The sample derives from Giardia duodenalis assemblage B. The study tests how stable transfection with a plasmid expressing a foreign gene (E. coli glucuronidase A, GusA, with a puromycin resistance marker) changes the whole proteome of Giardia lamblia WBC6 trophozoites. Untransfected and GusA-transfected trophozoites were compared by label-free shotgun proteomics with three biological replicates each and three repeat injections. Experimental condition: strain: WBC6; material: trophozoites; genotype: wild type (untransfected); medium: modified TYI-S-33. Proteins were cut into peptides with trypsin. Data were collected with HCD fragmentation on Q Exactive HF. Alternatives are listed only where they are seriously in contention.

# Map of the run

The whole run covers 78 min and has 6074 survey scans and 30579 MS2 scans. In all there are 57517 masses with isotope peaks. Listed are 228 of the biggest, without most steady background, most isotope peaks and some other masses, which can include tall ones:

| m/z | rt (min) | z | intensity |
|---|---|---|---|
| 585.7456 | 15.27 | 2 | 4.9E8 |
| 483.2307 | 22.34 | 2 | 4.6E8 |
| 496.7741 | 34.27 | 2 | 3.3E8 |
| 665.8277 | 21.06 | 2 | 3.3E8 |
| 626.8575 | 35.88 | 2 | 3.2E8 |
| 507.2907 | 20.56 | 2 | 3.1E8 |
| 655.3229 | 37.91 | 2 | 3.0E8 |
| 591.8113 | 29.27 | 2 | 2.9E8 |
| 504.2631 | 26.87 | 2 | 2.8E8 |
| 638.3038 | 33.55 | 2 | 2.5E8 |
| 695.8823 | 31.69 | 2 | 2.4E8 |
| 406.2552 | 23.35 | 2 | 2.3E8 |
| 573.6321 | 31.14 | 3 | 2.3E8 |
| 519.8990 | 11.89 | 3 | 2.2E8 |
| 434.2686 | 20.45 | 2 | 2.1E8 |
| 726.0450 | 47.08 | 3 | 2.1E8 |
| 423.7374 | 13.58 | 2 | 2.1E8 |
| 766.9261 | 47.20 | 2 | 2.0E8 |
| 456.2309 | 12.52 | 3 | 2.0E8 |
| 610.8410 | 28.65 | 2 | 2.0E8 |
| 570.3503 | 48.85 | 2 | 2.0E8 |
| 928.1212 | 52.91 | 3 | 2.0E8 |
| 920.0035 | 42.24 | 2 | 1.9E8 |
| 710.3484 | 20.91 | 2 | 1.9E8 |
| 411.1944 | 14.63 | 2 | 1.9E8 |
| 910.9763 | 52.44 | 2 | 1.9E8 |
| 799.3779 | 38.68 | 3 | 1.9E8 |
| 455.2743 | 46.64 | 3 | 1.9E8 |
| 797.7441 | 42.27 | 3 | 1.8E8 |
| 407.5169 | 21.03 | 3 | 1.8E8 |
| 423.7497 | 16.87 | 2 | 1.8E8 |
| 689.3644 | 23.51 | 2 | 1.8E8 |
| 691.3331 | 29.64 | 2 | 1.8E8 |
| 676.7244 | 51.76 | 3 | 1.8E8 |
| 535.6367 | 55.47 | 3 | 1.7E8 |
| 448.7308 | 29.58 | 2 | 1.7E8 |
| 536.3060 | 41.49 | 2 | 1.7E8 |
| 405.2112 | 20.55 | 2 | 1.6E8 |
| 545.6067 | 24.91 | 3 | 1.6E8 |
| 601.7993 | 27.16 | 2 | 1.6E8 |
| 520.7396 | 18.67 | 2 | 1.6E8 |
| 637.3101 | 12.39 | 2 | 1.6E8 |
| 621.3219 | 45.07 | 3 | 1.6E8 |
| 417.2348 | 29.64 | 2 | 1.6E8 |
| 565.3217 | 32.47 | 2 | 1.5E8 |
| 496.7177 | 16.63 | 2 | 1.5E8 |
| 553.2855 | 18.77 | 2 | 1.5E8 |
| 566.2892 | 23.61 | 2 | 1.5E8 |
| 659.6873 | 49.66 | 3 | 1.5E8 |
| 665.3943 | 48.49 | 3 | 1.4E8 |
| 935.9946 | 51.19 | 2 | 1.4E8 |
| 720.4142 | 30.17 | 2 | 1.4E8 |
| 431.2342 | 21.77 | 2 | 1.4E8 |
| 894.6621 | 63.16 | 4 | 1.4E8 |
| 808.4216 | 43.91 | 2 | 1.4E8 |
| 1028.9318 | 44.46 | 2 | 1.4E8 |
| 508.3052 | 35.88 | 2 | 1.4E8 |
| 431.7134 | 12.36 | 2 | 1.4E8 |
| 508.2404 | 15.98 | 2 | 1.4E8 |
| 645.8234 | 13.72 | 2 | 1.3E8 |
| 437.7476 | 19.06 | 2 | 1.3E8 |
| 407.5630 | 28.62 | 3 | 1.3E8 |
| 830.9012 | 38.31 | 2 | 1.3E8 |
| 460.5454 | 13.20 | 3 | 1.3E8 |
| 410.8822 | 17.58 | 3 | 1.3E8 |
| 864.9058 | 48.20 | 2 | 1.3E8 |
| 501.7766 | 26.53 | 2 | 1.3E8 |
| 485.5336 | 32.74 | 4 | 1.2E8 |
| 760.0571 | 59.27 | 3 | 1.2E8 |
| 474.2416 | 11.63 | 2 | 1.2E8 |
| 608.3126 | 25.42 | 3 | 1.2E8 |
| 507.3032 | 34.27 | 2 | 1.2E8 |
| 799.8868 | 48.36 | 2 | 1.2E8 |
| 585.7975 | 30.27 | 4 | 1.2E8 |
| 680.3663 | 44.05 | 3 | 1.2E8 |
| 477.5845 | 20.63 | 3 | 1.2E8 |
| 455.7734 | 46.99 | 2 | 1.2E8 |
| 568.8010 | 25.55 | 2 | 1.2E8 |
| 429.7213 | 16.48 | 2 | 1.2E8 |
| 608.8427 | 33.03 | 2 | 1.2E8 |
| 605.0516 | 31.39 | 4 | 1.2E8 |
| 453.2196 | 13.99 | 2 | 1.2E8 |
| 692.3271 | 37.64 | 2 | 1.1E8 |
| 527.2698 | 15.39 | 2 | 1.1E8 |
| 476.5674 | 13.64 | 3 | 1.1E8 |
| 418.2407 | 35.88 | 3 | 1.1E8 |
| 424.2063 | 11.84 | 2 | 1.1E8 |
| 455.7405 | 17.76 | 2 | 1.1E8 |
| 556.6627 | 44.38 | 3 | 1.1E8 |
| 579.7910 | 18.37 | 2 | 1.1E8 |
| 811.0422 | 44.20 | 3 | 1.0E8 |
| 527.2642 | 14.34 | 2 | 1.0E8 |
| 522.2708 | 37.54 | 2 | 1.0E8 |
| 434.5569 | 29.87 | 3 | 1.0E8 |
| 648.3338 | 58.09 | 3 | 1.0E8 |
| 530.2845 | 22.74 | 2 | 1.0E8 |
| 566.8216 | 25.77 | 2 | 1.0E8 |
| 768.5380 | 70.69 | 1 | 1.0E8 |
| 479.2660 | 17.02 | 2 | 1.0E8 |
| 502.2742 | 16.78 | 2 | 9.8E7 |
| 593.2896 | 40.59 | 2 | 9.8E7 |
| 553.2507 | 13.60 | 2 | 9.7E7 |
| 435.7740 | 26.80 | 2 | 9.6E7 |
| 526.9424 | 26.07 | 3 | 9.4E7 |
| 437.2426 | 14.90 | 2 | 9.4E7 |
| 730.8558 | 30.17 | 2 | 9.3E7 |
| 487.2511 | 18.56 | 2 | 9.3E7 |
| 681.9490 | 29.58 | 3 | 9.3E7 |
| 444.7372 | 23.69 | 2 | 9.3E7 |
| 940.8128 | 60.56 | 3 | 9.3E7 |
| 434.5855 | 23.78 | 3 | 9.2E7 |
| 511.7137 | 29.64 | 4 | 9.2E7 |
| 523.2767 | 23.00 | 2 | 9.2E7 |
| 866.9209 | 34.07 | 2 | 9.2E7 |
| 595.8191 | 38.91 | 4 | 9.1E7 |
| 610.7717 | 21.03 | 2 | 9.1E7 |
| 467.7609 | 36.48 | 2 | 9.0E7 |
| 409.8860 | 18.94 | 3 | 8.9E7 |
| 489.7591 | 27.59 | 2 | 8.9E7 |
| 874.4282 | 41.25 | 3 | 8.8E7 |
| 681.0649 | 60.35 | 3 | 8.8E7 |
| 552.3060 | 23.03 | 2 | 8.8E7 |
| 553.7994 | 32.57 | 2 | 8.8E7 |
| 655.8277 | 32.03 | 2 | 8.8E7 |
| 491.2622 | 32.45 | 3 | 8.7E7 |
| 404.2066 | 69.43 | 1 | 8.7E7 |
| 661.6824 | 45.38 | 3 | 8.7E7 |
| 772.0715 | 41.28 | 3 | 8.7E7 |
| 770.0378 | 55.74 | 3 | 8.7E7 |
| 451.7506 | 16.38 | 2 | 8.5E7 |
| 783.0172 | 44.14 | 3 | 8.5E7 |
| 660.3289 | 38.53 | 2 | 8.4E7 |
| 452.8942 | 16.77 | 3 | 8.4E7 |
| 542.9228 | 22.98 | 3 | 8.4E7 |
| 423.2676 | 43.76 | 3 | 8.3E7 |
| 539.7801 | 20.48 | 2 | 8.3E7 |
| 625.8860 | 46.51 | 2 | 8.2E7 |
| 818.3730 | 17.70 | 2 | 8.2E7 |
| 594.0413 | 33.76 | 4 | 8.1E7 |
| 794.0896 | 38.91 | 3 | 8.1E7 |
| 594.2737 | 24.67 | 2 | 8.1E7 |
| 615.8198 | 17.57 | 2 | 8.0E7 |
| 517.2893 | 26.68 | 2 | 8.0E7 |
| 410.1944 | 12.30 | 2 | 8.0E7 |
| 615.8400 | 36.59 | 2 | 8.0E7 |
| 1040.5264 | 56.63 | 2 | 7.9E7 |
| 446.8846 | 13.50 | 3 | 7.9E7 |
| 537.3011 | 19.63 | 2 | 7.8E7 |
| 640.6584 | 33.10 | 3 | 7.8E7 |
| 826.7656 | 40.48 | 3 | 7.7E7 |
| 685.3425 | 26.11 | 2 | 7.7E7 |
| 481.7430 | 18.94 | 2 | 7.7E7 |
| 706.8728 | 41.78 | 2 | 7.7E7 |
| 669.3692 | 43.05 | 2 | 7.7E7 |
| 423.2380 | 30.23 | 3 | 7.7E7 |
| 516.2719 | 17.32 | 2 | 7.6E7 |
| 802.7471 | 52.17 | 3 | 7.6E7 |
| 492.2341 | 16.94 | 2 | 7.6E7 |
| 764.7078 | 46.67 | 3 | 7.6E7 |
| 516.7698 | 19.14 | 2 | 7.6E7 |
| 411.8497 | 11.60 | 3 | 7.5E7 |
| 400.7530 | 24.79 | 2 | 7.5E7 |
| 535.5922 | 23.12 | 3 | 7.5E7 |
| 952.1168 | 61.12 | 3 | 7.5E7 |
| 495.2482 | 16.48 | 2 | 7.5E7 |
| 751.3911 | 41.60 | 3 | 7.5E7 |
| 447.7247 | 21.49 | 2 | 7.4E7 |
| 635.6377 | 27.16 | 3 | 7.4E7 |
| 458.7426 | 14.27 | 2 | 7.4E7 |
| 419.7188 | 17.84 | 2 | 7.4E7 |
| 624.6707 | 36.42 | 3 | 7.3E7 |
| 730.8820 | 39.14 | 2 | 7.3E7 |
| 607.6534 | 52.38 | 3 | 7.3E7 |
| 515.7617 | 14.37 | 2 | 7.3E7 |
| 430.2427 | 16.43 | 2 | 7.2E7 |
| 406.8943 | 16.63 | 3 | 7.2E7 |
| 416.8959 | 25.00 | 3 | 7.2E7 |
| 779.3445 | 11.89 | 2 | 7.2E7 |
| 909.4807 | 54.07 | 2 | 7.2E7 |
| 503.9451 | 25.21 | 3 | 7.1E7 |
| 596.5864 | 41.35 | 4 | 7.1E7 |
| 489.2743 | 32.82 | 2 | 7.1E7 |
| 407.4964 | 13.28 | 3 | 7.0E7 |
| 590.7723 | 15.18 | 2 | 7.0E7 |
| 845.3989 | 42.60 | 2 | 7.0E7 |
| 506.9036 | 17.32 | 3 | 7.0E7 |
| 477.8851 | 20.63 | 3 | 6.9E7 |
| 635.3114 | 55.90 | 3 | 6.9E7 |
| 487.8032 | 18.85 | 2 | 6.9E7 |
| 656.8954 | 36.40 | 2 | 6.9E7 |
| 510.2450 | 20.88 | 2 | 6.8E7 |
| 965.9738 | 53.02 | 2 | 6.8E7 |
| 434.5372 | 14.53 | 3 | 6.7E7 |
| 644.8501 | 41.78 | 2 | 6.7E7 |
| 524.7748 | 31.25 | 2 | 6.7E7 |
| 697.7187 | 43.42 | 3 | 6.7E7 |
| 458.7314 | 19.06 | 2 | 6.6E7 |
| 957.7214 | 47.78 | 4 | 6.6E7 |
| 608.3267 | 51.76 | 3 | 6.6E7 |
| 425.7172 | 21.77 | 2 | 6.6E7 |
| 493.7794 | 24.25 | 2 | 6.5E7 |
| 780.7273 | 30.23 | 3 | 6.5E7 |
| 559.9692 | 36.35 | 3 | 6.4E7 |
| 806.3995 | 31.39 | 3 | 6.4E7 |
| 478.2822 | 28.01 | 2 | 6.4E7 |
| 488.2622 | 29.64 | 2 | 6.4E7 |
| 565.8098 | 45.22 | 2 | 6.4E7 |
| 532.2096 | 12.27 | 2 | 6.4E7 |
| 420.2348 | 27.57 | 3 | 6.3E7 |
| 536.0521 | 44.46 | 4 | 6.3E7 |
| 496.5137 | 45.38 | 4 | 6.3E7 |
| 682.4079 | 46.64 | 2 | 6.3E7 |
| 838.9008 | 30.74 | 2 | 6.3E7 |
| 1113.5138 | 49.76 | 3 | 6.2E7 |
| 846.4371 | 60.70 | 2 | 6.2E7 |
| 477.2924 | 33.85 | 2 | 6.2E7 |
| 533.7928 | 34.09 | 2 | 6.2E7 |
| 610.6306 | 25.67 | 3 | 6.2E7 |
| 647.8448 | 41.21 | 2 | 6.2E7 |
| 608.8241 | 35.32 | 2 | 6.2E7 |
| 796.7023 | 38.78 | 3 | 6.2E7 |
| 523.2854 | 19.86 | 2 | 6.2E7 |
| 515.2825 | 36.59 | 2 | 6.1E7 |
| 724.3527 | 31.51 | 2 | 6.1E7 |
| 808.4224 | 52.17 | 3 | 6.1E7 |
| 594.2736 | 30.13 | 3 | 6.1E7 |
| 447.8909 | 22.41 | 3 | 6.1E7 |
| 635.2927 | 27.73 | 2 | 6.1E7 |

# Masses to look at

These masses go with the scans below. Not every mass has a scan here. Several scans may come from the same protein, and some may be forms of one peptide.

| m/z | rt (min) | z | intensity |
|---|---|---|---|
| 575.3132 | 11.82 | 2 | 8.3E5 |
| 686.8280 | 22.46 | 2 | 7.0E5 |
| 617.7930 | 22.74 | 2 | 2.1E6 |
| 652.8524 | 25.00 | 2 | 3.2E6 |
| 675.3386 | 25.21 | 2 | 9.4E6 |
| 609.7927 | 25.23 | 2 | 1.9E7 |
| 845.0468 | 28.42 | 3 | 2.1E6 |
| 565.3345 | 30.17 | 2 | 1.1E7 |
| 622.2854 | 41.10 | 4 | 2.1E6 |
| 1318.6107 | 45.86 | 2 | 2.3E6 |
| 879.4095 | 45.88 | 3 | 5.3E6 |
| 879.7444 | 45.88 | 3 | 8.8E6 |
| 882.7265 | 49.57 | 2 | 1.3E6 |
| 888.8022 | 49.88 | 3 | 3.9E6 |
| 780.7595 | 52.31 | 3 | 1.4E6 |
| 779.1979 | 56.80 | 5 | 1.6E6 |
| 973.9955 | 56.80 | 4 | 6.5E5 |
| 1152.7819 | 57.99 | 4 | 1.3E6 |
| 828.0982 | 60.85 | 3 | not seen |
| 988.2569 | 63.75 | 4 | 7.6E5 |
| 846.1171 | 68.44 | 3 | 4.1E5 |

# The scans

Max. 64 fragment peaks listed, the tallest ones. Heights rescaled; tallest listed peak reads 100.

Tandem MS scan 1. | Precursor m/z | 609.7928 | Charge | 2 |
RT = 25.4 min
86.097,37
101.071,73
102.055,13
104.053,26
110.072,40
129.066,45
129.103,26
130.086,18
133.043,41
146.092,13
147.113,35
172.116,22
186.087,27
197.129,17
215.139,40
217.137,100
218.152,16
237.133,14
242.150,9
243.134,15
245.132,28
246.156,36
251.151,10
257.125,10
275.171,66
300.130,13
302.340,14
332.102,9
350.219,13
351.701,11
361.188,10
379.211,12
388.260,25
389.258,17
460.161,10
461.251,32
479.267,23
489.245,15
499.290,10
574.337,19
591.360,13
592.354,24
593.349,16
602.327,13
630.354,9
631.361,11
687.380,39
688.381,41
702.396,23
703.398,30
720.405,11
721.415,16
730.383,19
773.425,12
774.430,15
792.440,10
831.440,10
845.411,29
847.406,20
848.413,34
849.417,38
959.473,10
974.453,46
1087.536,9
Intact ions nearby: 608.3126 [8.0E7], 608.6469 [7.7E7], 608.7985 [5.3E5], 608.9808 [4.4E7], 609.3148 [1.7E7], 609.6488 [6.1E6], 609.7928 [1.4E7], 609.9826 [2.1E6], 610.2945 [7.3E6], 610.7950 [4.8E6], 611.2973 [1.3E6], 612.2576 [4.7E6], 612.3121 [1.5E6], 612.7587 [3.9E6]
Labelled peaks: [(246.156, "y2"), (489.245, "y4"), (602.327, "y5"), (730.383, "y6"), (845.411, "y7"), (974.453, "y8"), (1087.536, "y9"), (245.132, "b2"), (217.137, "a2"), (86.097, "L/I immonium"), (101.071, "Q immonium"), (102.055, "E immonium"), (104.053, "M immonium")]
Candidates, best first:
1. MLEDQLQDAR: almost certain
Probable co-eluting peptide: EIVHIQAGQC[Carbamidomethyl]GNQIGAK, charge 3, m/z 608.31; its peaks: y1 147.113, y2 218.152, b2 243.134, y3 275.171, y6 630.354, y7 687.380, b6 720.405, y8 847.406

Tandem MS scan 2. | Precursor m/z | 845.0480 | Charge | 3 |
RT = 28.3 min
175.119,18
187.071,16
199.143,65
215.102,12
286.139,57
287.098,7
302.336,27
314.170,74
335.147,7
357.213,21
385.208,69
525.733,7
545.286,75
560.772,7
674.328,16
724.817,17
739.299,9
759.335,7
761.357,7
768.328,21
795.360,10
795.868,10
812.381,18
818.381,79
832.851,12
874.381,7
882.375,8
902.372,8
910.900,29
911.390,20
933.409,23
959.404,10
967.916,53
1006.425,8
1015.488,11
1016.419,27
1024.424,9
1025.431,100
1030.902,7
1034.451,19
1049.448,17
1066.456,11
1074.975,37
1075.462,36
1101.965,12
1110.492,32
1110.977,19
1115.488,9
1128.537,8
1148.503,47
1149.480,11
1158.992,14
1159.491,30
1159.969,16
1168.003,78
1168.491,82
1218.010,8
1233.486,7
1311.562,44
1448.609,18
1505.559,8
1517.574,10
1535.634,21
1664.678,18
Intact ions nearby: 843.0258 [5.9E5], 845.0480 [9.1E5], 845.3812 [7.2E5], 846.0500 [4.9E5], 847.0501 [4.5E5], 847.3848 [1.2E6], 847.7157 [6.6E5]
Labelled peaks: [(175.119, "y1"), (335.147, "y2"), (545.286, "y4"), (674.328, "y5"), (761.357, "y6"), (818.381, "y7"), (933.409, "y8"), (1034.451, "y9"), (1148.503, "y10"), (1311.562, "y11"), (1448.609, "y12"), (724.817, "y12^2"), (1535.634, "y13"), (768.328, "y13^2"), (1664.678, "y14"), (832.851, "y14^2"), (882.375, "y15^2"), (910.900, "y16^2"), (967.916, "y17^2"), (1025.431, "y18^2"), (1074.975, "y19^2"), (1110.492, "y20^2"), (1168.003, "y21^2"), (199.143, "b2"), (314.170, "b3"), (385.208, "b4"), (759.335, "y13-H2O^2"), (902.372, "y16-NH3^2"), (959.404, "y17-NH3^2"), (1016.419, "y18-H2O^2"), (1066.456, "y19-NH3^2"), (1101.965, "y20-NH3^2"), (1158.992, "y21-H2O^2"), (1159.491, "y21-NH3^2"), (357.213, "a4"), (187.071, "int DA"), (215.102, "int VD"), (286.139, "int VDA"), (287.098, "int DNG")]
Candidates, best first:
1. VVDAVDNGVESHYNTDGSEPIC[Carbamidomethyl]R: almost certain

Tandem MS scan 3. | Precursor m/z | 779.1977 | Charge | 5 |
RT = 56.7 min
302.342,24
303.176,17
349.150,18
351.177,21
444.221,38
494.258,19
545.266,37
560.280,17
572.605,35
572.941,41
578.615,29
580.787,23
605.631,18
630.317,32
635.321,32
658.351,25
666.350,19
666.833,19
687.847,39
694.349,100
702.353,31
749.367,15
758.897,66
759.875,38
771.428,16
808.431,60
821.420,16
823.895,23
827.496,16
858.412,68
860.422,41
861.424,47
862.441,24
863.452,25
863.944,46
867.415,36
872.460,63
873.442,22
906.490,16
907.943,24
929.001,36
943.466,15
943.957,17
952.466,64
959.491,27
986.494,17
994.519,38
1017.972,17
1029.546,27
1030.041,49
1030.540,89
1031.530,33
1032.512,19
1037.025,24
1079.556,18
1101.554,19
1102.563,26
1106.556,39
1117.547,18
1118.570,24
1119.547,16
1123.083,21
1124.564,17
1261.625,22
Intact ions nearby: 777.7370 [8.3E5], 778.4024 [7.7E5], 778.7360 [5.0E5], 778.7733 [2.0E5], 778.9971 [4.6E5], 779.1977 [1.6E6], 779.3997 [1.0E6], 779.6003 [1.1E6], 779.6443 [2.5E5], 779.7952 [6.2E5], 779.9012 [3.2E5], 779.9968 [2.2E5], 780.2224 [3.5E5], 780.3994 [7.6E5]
Labelled peaks: [(444.221, "y4"), (545.266, "y5"), (658.351, "y6"), (771.428, "y7"), (1124.564, "y10"), (1261.625, "y11"), (666.833, "y12^2"), (702.353, "y13^2"), (758.897, "y14^2"), (808.431, "y15^2"), (872.460, "y16^2"), (929.001, "y17^2"), (994.519, "y18^2"), (1030.041, "y19^2"), (1079.556, "y20^2"), (1123.083, "y21^2"), (351.177, "b3"), (821.420, "b8"), (580.787, "b11^2"), (630.317, "b12^2"), (694.349, "b13^2"), (759.875, "b14^2"), (823.895, "b15^2"), (867.415, "b16^2"), (578.615, "b16^3"), (952.466, "b18^2"), (635.321, "b18^3"), (1017.972, "b19^2"), (1106.556, "y10-H2O"), (863.452, "y16-H2O^2"), (863.944, "y16-NH3^2"), (858.412, "b16-H2O^2"), (907.943, "b17-H2O^2"), (943.466, "b18-H2O^2"), (943.957, "b18-NH3^2"), (1030.540, "y19^2+i")]
Candidates, best first:
1. NHVGQTALHMAVQMQSVAMIQVLAAHEHSLLTPDGR via the M+1 peak: almost certain

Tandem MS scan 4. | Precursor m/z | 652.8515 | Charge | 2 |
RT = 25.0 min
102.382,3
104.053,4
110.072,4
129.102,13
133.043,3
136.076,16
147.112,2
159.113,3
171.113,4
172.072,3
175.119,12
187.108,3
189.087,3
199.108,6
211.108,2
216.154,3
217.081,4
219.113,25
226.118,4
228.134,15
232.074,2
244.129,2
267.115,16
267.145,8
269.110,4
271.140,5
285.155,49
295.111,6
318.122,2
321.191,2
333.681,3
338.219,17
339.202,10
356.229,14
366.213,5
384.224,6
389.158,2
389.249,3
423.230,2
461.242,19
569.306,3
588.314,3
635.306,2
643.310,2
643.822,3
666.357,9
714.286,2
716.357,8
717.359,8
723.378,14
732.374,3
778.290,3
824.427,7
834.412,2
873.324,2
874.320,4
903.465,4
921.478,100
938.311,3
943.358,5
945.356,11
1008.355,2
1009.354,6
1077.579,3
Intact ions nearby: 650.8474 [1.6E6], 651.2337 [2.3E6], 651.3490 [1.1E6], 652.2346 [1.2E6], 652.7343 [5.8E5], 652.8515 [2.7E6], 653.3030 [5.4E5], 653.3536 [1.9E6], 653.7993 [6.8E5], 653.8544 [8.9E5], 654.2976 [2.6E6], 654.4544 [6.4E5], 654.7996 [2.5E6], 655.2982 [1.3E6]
Labelled peaks: [(175.119, "y1"), (569.306, "y5"), (666.357, "y6"), (333.681, "y6^2"), (723.378, "y7"), (824.427, "y8"), (921.478, "y9"), (461.242, "y9^2"), (228.134, "b2"), (285.155, "b3"), (384.224, "b4"), (903.465, "y9-H2O"), (211.108, "b2-NH3"), (267.145, "b3-H2O"), (366.213, "b4-H2O"), (356.229, "a4"), (171.113, "int PT-CO"), (172.072, "int NG"), (199.108, "int PT"), (271.140, "int NGV")]
Candidates, best first:
1. LNGVPTGPPPAER: almost certain

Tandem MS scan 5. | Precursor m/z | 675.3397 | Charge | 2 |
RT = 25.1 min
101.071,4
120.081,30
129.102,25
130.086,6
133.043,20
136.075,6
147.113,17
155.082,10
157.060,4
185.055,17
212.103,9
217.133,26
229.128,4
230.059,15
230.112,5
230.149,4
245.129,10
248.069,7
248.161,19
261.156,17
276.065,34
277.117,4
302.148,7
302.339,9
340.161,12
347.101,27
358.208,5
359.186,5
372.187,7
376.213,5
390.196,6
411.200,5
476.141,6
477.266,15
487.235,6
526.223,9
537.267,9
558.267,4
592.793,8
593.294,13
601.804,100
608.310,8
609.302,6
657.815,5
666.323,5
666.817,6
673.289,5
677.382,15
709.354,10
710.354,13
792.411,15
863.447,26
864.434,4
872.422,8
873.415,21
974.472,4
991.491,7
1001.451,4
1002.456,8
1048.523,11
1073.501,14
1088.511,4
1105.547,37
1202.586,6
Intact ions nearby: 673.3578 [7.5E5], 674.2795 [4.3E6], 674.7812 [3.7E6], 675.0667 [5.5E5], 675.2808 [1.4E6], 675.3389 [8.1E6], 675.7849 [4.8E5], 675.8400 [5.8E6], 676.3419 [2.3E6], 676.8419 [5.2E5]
Labelled peaks: [(147.113, "y1"), (248.161, "y2"), (376.213, "y3"), (477.266, "y4"), (677.382, "y6"), (792.411, "y7"), (863.447, "y8"), (991.491, "y9"), (1048.523, "y10"), (1105.547, "y11"), (1202.586, "y12"), (601.804, "y12^2"), (245.129, "b2"), (302.148, "b3"), (487.235, "b5"), (558.267, "b6"), (673.289, "b7"), (873.415, "b9"), (974.472, "b10"), (129.102, "y1-H2O"), (130.086, "y1-NH3"), (230.149, "y2-H2O"), (358.208, "y3-H2O"), (359.186, "y3-NH3"), (1088.511, "y11-NH3"), (592.793, "y12-H2O^2"), (593.294, "y12-NH3^2"), (217.133, "a2"), (666.323, "precursor-H2O^2"), (666.817, "precursor-NH3^2"), (155.082, "int PG"), (212.103, "int PGG"), (230.112, "int TQ"), (340.161, "int PGGQ"), (411.200, "int PGGQA"), (526.223, "int PGGQAD"), (101.071, "Q immonium"), (120.081, "F immonium")]
Candidates, best first:
1. FPGGQADSLTQTK: almost certain

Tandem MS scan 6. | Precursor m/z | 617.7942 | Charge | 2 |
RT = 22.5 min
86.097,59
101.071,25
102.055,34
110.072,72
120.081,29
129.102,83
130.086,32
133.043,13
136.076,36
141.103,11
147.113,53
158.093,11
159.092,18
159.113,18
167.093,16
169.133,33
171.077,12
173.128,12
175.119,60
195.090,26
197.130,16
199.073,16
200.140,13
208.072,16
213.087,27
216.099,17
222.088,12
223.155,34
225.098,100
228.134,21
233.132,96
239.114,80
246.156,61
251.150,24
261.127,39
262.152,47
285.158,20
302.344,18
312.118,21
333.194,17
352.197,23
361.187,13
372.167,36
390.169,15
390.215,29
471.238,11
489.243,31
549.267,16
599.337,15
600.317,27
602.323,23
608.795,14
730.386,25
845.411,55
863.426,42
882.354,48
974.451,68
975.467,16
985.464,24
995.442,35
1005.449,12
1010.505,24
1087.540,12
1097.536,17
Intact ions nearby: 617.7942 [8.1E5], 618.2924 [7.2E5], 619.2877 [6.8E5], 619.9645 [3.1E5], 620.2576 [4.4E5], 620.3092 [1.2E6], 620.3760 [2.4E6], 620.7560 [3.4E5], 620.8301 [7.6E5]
Compared with scan 1, this peptide measures about 16.00 Da heavier. The peaks in common include that scan's y2, y4, y5, y6, y7, y8 and y9. Shifted by that mass: scan 1's b2 to 261.127.
Labelled peaks: [(175.119, "y1"), (246.156, "y2"), (361.187, "y3"), (489.243, "y4"), (602.323, "y5"), (730.386, "y6"), (845.411, "y7"), (974.451, "y8"), (1087.540, "y9"), (261.127, "b2"), (390.169, "b3"), (158.093, "y1-NH3"), (197.130, "b2-CH4SO"), (233.132, "a2"), (86.097, "L/I immonium"), (101.071, "Q immonium"), (102.055, "E immonium")]
Candidates, best first:
1. M[Oxidation]LEDQLQDAR: highly likely

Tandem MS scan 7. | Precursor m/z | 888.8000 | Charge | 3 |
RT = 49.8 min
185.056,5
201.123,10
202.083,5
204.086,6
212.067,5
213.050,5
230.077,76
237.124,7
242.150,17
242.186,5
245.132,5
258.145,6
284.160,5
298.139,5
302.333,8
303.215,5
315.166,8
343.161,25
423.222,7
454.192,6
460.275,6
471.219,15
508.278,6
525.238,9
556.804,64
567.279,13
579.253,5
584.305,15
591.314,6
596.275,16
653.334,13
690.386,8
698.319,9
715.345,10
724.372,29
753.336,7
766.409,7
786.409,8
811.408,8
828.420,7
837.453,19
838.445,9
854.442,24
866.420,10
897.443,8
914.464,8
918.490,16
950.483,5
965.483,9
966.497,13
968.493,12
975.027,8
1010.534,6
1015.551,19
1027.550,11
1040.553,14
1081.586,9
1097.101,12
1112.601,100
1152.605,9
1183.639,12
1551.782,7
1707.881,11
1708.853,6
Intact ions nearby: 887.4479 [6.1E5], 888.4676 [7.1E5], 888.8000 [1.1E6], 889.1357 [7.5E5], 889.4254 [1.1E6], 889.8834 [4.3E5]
Labelled peaks: [(460.275, "y4"), (591.314, "y5"), (690.386, "y6"), (918.490, "y8"), (1015.551, "y9"), (508.278, "y9^2"), (1112.601, "y10"), (556.804, "y10^2"), (1183.639, "y11"), (1707.881, "y17"), (854.442, "y17^2"), (975.027, "y19^2"), (1040.553, "y20^2"), (1097.101, "y21^2"), (230.077, "b2"), (343.161, "b3"), (471.219, "b4"), (584.305, "b5"), (715.345, "b6"), (828.420, "b7"), (1551.782, "b15"), (258.145, "y2-H2O"), (1152.605, "y22-NH3^2"), (212.067, "b2-H2O"), (213.050, "b2-NH3"), (454.192, "b4-NH3"), (567.279, "b5-NH3"), (698.319, "b6-NH3"), (811.408, "b7-NH3"), (202.083, "a2"), (315.166, "a3"), (242.150, "int IQ"), (242.186, "int LK"), (245.132, "int LM"), (423.222, "int PPID"), (525.238, "int PGGGQQ"), (653.334, "int PPIDVM")]
Candidates, best first:
1. DNIQLMLKPGGGQQAPPIDVMALEK via the M+1 peak: almost certain

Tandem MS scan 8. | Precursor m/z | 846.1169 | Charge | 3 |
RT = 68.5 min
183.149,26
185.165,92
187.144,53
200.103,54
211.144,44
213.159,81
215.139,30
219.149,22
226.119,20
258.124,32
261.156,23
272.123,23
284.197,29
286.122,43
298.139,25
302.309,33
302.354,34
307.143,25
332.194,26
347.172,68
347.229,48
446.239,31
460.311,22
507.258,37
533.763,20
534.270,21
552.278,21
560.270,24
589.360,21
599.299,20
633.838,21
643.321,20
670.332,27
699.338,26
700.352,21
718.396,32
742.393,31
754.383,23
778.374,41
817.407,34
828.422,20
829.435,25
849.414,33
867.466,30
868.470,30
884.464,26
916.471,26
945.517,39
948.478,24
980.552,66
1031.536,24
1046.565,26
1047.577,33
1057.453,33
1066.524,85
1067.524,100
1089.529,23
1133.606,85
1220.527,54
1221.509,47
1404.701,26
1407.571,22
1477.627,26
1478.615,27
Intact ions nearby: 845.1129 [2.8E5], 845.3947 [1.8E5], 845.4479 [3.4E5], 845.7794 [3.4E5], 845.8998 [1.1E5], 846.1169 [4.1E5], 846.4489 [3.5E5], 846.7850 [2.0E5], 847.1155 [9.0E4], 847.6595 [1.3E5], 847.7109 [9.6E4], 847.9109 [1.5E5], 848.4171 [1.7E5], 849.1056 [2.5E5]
Labelled peaks: [(347.229, "y3"), (460.311, "y4"), (589.360, "y5"), (718.396, "y6"), (945.517, "y8"), (1046.565, "y9"), (1133.606, "y10"), (1404.701, "y13"), (215.139, "b2"), (742.393, "b6"), (884.464, "b8"), (1031.536, "b9"), (829.435, "y7-NH3"), (817.407, "y15-NH3^2"), (187.144, "a2"), (284.197, "a3"), (272.123, "int VGD"), (599.299, "int PLMWA"), (670.332, "int PLMWAA"), (1047.577, "y9+i")]
Candidates, best first:
1. ITPLMWAAFVGDVSTVQEEISLK via the M+2 peak: almost certain

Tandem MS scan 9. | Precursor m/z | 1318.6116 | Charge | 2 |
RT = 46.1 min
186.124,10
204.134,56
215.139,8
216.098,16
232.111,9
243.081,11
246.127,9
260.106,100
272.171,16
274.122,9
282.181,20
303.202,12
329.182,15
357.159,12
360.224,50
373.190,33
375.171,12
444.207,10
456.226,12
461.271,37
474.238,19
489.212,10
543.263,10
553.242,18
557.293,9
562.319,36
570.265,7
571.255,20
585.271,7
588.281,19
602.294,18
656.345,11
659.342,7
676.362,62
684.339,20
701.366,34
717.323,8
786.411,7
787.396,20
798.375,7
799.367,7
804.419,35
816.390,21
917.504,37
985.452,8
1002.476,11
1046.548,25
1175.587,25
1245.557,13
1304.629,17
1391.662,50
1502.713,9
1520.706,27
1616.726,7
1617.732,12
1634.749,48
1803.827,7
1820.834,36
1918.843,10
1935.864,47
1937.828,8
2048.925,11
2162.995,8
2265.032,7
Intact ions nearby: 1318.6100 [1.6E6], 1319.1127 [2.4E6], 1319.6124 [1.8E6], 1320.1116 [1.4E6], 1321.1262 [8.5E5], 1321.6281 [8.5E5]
Labelled peaks: [(204.134, "y2"), (303.202, "y3"), (360.224, "y4"), (461.271, "y5"), (562.319, "y6"), (676.362, "y7"), (804.419, "y8"), (917.504, "y9"), (1046.548, "y10"), (1175.587, "y11"), (1304.629, "y12"), (1391.662, "y13"), (1520.706, "y14"), (1634.749, "y15"), (1820.834, "y16"), (1935.864, "y17"), (2048.925, "y18"), (2162.995, "y19"), (260.106, "b2"), (373.190, "b3"), (474.238, "b4"), (588.281, "b5"), (701.366, "b6"), (816.390, "b7"), (1002.476, "b8"), (1245.557, "b10"), (186.124, "y2-H2O"), (659.342, "y7-NH3"), (786.411, "y8-H2O"), (787.396, "y8-NH3"), (1616.726, "y15-H2O"), (1617.732, "y15-NH3"), (1918.843, "y17-NH3"), (456.226, "b4-H2O"), (570.265, "b5-H2O"), (571.255, "b5-NH3"), (684.339, "b6-NH3"), (798.375, "b7-H2O"), (799.367, "b7-NH3"), (985.452, "b8-NH3"), (232.111, "a2"), (215.139, "int IT"), (216.098, "int TN"), (246.127, "int C[Carbamidomethyl]I-CO"), (274.122, "int C[Carbamidomethyl]I"), (329.182, "int ITN"), (357.159, "int C[Carbamidomethyl]IT-H2O"), (375.171, "int C[Carbamidomethyl]IT"), (444.207, "int TNLD"), (489.212, "int C[Carbamidomethyl]ITN")]
Candidates, best first:
1. VC[Carbamidomethyl]ITNLDWNESEEELQNTTGVGK: almost certain

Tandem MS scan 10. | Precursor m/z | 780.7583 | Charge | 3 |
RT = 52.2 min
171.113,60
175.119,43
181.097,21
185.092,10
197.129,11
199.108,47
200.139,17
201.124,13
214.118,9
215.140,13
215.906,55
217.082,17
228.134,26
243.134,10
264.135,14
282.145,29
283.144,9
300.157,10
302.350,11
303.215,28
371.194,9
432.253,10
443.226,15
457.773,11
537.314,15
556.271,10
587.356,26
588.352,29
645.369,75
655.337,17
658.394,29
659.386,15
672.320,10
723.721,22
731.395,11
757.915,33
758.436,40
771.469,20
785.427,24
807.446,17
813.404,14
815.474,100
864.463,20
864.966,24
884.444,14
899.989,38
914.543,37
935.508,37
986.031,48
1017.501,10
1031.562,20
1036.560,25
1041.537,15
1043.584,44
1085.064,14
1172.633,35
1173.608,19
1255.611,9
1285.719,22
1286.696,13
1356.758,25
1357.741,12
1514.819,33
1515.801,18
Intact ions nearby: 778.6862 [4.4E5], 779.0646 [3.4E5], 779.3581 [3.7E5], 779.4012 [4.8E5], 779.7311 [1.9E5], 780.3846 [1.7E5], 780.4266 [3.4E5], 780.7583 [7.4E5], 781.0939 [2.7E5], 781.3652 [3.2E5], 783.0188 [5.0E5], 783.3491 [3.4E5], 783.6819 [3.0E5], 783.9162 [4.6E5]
Labelled peaks: [(175.119, "y1"), (303.215, "y2"), (432.253, "y3"), (588.352, "y5"), (645.369, "y6"), (815.474, "y8"), (914.543, "y9"), (457.773, "y9^2"), (1043.584, "y10"), (1172.633, "y11"), (1285.719, "y12"), (1356.758, "y13"), (1514.819, "y15"), (757.915, "y15^2"), (807.446, "y16^2"), (864.463, "y17^2"), (899.989, "y18^2"), (935.508, "y19^2"), (986.031, "y20^2"), (1036.560, "y21^2"), (723.721, "y22^3"), (171.113, "b2"), (181.097, "int PT-H2O"), (199.108, "int PT"), (214.118, "int NV"), (215.140, "int LE-CO"), (228.134, "int GLG"), (243.134, "int LE"), (282.145, "int PTT-H2O"), (300.157, "int PTT"), (371.194, "int PTTA"), (556.271, "int PTTAAN"), (864.966, "y17^2+i")]
Candidates, best first:
1. GLPTTAANVSAALEEVGLGGVEKR via the M+1 peak: almost certain

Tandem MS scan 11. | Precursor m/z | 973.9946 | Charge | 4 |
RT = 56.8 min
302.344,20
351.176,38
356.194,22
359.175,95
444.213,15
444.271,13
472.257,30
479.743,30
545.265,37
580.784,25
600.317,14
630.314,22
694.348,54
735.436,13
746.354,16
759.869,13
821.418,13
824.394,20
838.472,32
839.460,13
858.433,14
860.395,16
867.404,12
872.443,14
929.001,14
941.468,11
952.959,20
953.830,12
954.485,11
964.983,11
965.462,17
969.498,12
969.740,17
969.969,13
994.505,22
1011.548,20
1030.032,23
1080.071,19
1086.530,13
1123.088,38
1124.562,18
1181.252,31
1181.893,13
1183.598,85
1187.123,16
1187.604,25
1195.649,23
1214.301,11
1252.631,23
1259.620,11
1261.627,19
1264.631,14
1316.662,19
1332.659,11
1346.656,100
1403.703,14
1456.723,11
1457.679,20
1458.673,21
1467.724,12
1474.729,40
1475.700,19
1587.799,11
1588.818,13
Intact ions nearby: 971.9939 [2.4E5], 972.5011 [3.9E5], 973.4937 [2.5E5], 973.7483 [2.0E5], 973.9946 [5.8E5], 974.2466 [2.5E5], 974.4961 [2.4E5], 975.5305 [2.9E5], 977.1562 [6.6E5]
Labelled peaks: [(444.213, "y4"), (545.265, "y5"), (1124.562, "y10"), (1261.627, "y11"), (1332.659, "y12"), (1403.703, "y13"), (872.443, "y16^2"), (929.001, "y17^2"), (994.505, "y18^2"), (1030.032, "y19^2"), (1123.088, "y21^2"), (1187.123, "y22^2"), (1252.631, "y23^2"), (1316.662, "y24^2"), (351.176, "b3"), (821.418, "b8"), (479.743, "b9^2"), (580.784, "b11^2"), (1259.620, "b12"), (630.314, "b12^2"), (694.348, "b13^2"), (759.869, "b14^2"), (867.404, "b16^2"), (941.468, "b9-NH3"), (359.175, "int VQM"), (472.257, "int MIQV")]
Candidates, best first:
1. NHVGQTALHMAVQMQSVAMIQVLAAHEHSLLTPDGR via the M+2 peak: highly likely
2. NHVGQTALHMAVQMQ[Deamidated]SVAMIQVLAAHEHSLLTPDGR via the M+1 peak: less likely
The 1 Da shift has two readings: isotope or deamidation.

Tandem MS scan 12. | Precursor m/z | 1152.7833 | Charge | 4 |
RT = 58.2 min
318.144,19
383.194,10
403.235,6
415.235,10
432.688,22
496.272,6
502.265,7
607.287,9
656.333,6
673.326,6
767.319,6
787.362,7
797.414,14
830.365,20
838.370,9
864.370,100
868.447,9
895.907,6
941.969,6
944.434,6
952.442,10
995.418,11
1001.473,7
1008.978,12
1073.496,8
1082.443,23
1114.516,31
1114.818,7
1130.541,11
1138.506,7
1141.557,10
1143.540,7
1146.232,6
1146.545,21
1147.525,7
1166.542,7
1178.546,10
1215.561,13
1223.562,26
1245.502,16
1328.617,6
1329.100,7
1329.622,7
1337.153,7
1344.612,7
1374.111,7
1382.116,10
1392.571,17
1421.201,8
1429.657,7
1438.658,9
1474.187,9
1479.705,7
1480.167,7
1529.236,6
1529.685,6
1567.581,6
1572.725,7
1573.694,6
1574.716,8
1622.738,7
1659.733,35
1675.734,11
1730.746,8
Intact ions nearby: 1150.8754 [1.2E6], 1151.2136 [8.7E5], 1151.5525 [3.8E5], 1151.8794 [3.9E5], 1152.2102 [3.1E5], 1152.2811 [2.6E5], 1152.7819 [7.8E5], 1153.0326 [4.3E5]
Labelled peaks: no assignments
Candidates, best first: unidentified

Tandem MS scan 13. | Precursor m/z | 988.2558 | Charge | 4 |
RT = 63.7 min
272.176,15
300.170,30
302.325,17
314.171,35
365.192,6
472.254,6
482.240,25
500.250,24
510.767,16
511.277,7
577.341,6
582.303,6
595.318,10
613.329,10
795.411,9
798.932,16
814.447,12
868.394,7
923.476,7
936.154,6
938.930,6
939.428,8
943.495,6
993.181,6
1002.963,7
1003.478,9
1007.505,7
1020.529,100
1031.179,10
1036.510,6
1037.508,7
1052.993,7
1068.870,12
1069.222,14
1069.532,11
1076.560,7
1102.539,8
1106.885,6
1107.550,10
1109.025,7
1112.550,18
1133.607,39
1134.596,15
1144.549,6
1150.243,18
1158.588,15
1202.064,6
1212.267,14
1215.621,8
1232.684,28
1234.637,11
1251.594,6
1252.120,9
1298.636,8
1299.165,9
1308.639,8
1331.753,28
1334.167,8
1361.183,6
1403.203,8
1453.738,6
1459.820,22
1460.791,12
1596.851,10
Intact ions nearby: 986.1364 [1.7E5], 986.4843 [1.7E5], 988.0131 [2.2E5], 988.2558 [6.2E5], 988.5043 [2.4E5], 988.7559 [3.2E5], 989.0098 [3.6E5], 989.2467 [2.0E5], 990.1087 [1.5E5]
Labelled peaks: [(582.303, "y4"), (795.411, "y6"), (923.476, "y7"), (1020.529, "y8"), (510.767, "y8^2"), (1133.607, "y9"), (1232.684, "y10"), (1331.753, "y11"), (1459.820, "y12"), (1596.851, "y13"), (798.932, "y13^2"), (1076.560, "y18^2"), (1234.637, "y21^2"), (1334.167, "y23^2"), (1031.179, "y27^3"), (1068.870, "y28^3"), (1112.550, "y29^3"), (1150.243, "y30^3"), (1212.267, "y31^3"), (314.171, "b3"), (500.250, "b4"), (613.329, "b5"), (1144.549, "b10"), (1003.478, "y8-NH3"), (482.240, "b4-H2O"), (595.318, "b5-H2O"), (472.254, "a4"), (272.176, "int IW-CO"), (300.170, "int IW"), (365.192, "int VHQ")]
Candidates, best first:
1. EAIWLMLDATHAQMANEVDIVHQVVIPQNVMLYR via the M+2 peak: more likely than not
2. EAIWLMLDATHAQ[Deamidated]MANEVDIVHQVVIPQNVMLYR via the M+1 peak: less likely
3. EAIWLMLDATHAQMAN[Deamidated]EVDIVHQVVIPQNVMLYR via the M+1 peak: less likely
The 1 Da shift has two readings: isotope or deamidation.

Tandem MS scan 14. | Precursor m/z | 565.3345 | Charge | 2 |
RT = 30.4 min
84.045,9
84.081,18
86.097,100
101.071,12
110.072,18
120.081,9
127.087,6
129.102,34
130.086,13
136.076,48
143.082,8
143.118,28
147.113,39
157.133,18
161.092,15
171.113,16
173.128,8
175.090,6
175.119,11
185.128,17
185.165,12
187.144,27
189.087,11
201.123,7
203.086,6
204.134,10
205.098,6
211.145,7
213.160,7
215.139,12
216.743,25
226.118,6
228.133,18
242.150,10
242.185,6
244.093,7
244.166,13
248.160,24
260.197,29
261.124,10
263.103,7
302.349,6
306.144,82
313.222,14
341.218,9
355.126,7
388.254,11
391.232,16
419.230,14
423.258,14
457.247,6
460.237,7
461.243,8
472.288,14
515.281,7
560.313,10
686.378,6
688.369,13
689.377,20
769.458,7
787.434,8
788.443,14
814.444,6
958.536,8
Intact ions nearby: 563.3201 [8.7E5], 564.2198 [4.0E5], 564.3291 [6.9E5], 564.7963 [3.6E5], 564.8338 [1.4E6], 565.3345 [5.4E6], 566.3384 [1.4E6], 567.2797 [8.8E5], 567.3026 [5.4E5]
Labelled peaks: [(175.119, "y1"), (560.313, "y6"), (688.369, "y7"), (787.434, "y8"), (171.113, "b2"), (228.133, "b3"), (341.218, "b4"), (143.118, "a2"), (313.222, "a4"), (242.150, "int AGL"), (84.045, "Q-NH3 immonium"), (86.097, "L/I immonium"), (101.071, "Q immonium"), (689.377, "y7+i"), (788.443, "y8+i")]
Candidates, best first:
1. VAGLVQAVASGR via the M+2 peak: more likely than not

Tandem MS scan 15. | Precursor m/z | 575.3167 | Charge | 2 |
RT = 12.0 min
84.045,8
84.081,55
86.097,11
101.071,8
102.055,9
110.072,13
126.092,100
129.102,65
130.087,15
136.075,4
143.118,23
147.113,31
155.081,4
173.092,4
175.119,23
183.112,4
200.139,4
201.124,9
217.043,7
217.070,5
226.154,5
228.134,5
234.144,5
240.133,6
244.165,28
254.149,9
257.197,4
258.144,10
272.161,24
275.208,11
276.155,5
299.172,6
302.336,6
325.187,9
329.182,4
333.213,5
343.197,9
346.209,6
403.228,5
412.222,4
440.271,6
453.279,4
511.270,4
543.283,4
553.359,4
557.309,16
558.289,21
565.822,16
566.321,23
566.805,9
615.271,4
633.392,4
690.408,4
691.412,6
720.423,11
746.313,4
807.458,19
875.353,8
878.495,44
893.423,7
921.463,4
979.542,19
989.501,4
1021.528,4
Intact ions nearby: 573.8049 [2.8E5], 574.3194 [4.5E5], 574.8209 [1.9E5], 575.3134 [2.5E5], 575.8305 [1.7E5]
Labelled peaks: no assignments
Candidates, best first: unidentified

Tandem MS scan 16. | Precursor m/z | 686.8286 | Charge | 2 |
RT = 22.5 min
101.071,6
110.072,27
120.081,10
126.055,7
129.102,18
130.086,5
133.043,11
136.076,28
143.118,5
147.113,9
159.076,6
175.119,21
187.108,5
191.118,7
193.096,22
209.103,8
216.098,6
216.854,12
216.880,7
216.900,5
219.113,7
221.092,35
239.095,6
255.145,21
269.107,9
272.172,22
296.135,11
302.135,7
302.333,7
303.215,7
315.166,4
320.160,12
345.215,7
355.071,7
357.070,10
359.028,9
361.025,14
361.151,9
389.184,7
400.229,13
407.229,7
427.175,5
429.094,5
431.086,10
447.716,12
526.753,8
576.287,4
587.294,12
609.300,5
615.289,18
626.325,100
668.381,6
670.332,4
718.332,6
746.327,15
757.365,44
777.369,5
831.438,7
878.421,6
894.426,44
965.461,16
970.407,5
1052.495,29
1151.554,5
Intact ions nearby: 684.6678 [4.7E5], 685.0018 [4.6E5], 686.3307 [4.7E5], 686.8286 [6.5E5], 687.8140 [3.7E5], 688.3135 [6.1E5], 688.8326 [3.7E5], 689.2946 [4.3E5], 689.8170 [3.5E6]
Labelled peaks: [(175.119, "y1"), (272.172, "y2"), (400.229, "y3"), (626.325, "y5"), (757.365, "y6"), (894.426, "y7"), (447.716, "y7^2"), (965.461, "y8"), (1052.495, "y9"), (526.753, "y9^2"), (1151.554, "y10"), (576.287, "y10^2"), (221.092, "b2"), (320.160, "b3"), (615.289, "b6"), (746.327, "b7"), (255.145, "y2-NH3"), (609.300, "y5-NH3"), (389.184, "b4-H2O"), (193.096, "a2"), (587.294, "a6"), (718.332, "a7"), (159.076, "int SA"), (187.108, "int VS"), (209.103, "int AH"), (269.107, "int HM"), (296.135, "int SAH"), (427.175, "int SAHM"), (101.071, "Q immonium"), (110.072, "H immonium"), (136.076, "Y immonium")]
Candidates, best first:
1. GYVSAHMPEQPR via the M+1 peak: almost certain

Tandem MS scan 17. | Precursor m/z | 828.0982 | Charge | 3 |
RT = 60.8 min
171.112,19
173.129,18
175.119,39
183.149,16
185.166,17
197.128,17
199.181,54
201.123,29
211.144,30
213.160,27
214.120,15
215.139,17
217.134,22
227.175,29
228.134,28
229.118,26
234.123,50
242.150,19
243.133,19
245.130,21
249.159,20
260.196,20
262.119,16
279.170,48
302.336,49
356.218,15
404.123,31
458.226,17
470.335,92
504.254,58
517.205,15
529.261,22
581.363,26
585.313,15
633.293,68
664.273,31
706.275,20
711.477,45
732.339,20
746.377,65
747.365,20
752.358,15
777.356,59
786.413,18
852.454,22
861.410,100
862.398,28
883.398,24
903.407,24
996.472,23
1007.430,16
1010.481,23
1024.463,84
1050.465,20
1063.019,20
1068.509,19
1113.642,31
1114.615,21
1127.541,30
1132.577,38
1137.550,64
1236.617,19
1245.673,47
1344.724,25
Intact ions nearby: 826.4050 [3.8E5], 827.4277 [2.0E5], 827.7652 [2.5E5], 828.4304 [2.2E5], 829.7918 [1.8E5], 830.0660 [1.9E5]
Labelled peaks: [(175.119, "y1"), (504.254, "y4"), (633.293, "y5"), (746.377, "y6"), (861.410, "y7"), (1024.463, "y8"), (1137.550, "y9"), (1236.617, "y10"), (229.118, "b2"), (1132.577, "b10"), (1245.673, "b11"), (1344.724, "b12"), (1007.430, "y8-NH3"), (201.123, "a2")]
Candidates, best first:
1. IDITAFVDKELVLYDIESNQR via the M+1 peak: almost certain

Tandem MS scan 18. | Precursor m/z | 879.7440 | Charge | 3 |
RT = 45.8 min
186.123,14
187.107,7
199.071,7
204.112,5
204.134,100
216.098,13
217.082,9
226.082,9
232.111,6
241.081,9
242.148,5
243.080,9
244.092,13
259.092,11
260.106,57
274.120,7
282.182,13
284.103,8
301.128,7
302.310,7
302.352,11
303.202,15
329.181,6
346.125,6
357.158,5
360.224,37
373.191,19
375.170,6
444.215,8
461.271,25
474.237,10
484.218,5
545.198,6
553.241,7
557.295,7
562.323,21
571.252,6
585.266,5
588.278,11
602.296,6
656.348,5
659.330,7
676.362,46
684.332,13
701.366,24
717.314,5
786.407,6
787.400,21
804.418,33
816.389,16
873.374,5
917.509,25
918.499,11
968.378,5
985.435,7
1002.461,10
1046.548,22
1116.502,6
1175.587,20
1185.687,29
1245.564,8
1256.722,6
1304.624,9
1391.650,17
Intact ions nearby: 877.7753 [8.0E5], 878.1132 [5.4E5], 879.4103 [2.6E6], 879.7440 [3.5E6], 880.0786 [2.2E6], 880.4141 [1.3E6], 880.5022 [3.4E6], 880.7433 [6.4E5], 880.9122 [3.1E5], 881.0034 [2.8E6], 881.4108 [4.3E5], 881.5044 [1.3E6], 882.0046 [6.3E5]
Labelled peaks: [(204.134, "y2"), (303.202, "y3"), (360.224, "y4"), (461.271, "y5"), (562.323, "y6"), (676.362, "y7"), (804.418, "y8"), (917.509, "y9"), (1046.548, "y10"), (1175.587, "y11"), (1304.624, "y12"), (1391.650, "y13"), (260.106, "b2"), (373.191, "b3"), (474.237, "b4"), (588.278, "b5"), (701.366, "b6"), (816.389, "b7"), (1002.461, "b8"), (1116.502, "b9"), (1245.564, "b10"), (186.123, "y2-H2O"), (187.107, "y2-NH3"), (659.330, "y7-NH3"), (786.407, "y8-H2O"), (787.400, "y8-NH3"), (571.252, "b5-NH3"), (684.332, "b6-NH3"), (985.435, "b8-NH3"), (232.111, "a2"), (199.071, "int ES-H2O"), (216.098, "int TN"), (217.082, "int ES"), (226.082, "int NE-H2O"), (241.081, "int EE-H2O"), (242.148, "int LQ"), (244.092, "int NE"), (259.092, "int EE"), (274.120, "int C[Carbamidomethyl]I"), (301.128, "int WN"), (329.181, "int ITN"), (346.125, "int ESE"), (357.158, "int C[Carbamidomethyl]IT-H2O"), (375.170, "int C[Carbamidomethyl]IT"), (545.198, "int DWNE")]
Candidates, best first:
1. VC[Carbamidomethyl]ITNLDWNESEEELQNTTGVGK via the M+1 peak: almost certain

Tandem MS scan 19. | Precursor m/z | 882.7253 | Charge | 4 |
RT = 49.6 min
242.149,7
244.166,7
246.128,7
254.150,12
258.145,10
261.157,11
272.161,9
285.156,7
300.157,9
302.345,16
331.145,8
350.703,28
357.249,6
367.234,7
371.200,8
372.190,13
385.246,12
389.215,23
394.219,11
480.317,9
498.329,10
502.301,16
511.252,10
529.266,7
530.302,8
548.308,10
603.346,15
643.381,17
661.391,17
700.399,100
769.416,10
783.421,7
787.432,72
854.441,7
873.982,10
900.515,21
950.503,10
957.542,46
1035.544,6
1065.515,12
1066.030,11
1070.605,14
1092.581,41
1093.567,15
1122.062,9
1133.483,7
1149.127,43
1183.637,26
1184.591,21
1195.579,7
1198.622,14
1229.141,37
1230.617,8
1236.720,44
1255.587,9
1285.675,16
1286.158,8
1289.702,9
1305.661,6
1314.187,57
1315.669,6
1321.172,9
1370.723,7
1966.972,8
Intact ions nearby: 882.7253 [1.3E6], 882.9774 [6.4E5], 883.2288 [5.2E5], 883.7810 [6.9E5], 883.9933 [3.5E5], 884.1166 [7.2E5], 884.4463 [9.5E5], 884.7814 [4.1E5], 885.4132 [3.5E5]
Labelled peaks: [(261.157, "y2"), (389.215, "y3"), (502.301, "y4"), (603.346, "y5"), (700.399, "y6"), (350.703, "y6^2"), (787.432, "y7"), (394.219, "y7^2"), (900.515, "y8"), (957.542, "y9"), (1070.605, "y10"), (1065.515, "y18^2"), (1122.062, "y19^2"), (1321.172, "y23^2"), (272.161, "b3"), (385.246, "b4"), (498.329, "b5"), (661.391, "b6"), (1092.581, "b19^2"), (1149.127, "b20^2"), (1229.141, "b21^2"), (1285.675, "b22^2"), (1314.187, "b23^2"), (1370.723, "b24^2"), (372.190, "y3-NH3"), (769.416, "y7-H2O"), (254.150, "b3-H2O"), (367.234, "b4-H2O"), (480.317, "b5-H2O"), (643.381, "b6-H2O"), (1305.661, "b23-NH3^2"), (244.166, "a3"), (357.249, "a4"), (242.149, "int IQ"), (258.145, "int GLS"), (331.145, "int C[Carbamidomethyl]LG")]
Candidates, best first:
1. IGTLLYPKPITSIEQEREDIC[Carbamidomethyl]LGLSPTIQNK via the M+1 peak: almost certain

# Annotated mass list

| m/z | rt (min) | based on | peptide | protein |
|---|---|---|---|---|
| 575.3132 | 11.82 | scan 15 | not assigned | - |
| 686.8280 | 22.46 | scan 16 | GYVSAHMPEQPR via the M+1 peak | - |
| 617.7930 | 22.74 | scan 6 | M[Oxidation]LEDQLQDAR | - |
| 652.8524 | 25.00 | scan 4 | LNGVPTGPPPAER | - |
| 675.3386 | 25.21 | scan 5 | FPGGQADSLTQTK | - |
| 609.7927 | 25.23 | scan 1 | MLEDQLQDAR | - |
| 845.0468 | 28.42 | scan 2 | VVDAVDNGVESHYNTDGSEPIC[Carbamidomethyl]R | - |
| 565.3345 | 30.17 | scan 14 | VAGLVQAVASGR via the M+2 peak (uncertain) | - |
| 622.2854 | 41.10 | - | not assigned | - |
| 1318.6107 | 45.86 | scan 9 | VC[Carbamidomethyl]ITNLDWNESEEELQNTTGVGK | - |
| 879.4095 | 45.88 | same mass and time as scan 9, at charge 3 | VC[Carbamidomethyl]ITNLDWNESEEELQNTTGVGK | - |
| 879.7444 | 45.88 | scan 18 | VC[Carbamidomethyl]ITNLDWNESEEELQNTTGVGK via the M+1 peak | - |
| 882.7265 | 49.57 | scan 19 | IGTLLYPKPITSIEQEREDIC[Carbamidomethyl]LGLSPTIQNK via the M+1 peak | - |
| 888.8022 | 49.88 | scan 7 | DNIQLMLKPGGGQQAPPIDVMALEK via the M+1 peak | - |
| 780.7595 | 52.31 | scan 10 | GLPTTAANVSAALEEVGLGGVEKR via the M+1 peak | - |
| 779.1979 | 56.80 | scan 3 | NHVGQTALHMAVQMQSVAMIQVLAAHEHSLLTPDGR via the M+1 peak | - |
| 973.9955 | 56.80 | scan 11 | NHVGQTALHMAVQMQSVAMIQVLAAHEHSLLTPDGR via the M+2 peak | - |
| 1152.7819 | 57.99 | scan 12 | not assigned | - |
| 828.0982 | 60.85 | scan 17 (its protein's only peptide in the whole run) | IDITAFVDKELVLYDIESNQR via the M+1 peak | DNA topoisomerase 2 (A0A132NVY7) (rests on one peptide) |
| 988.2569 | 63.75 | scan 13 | EAIWLMLDATHAQMANEVDIVHQVVIPQNVMLYR via the M+2 peak (uncertain) | - |
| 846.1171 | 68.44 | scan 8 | ITPLMWAAFVGDVSTVQEEISLK via the M+2 peak | - |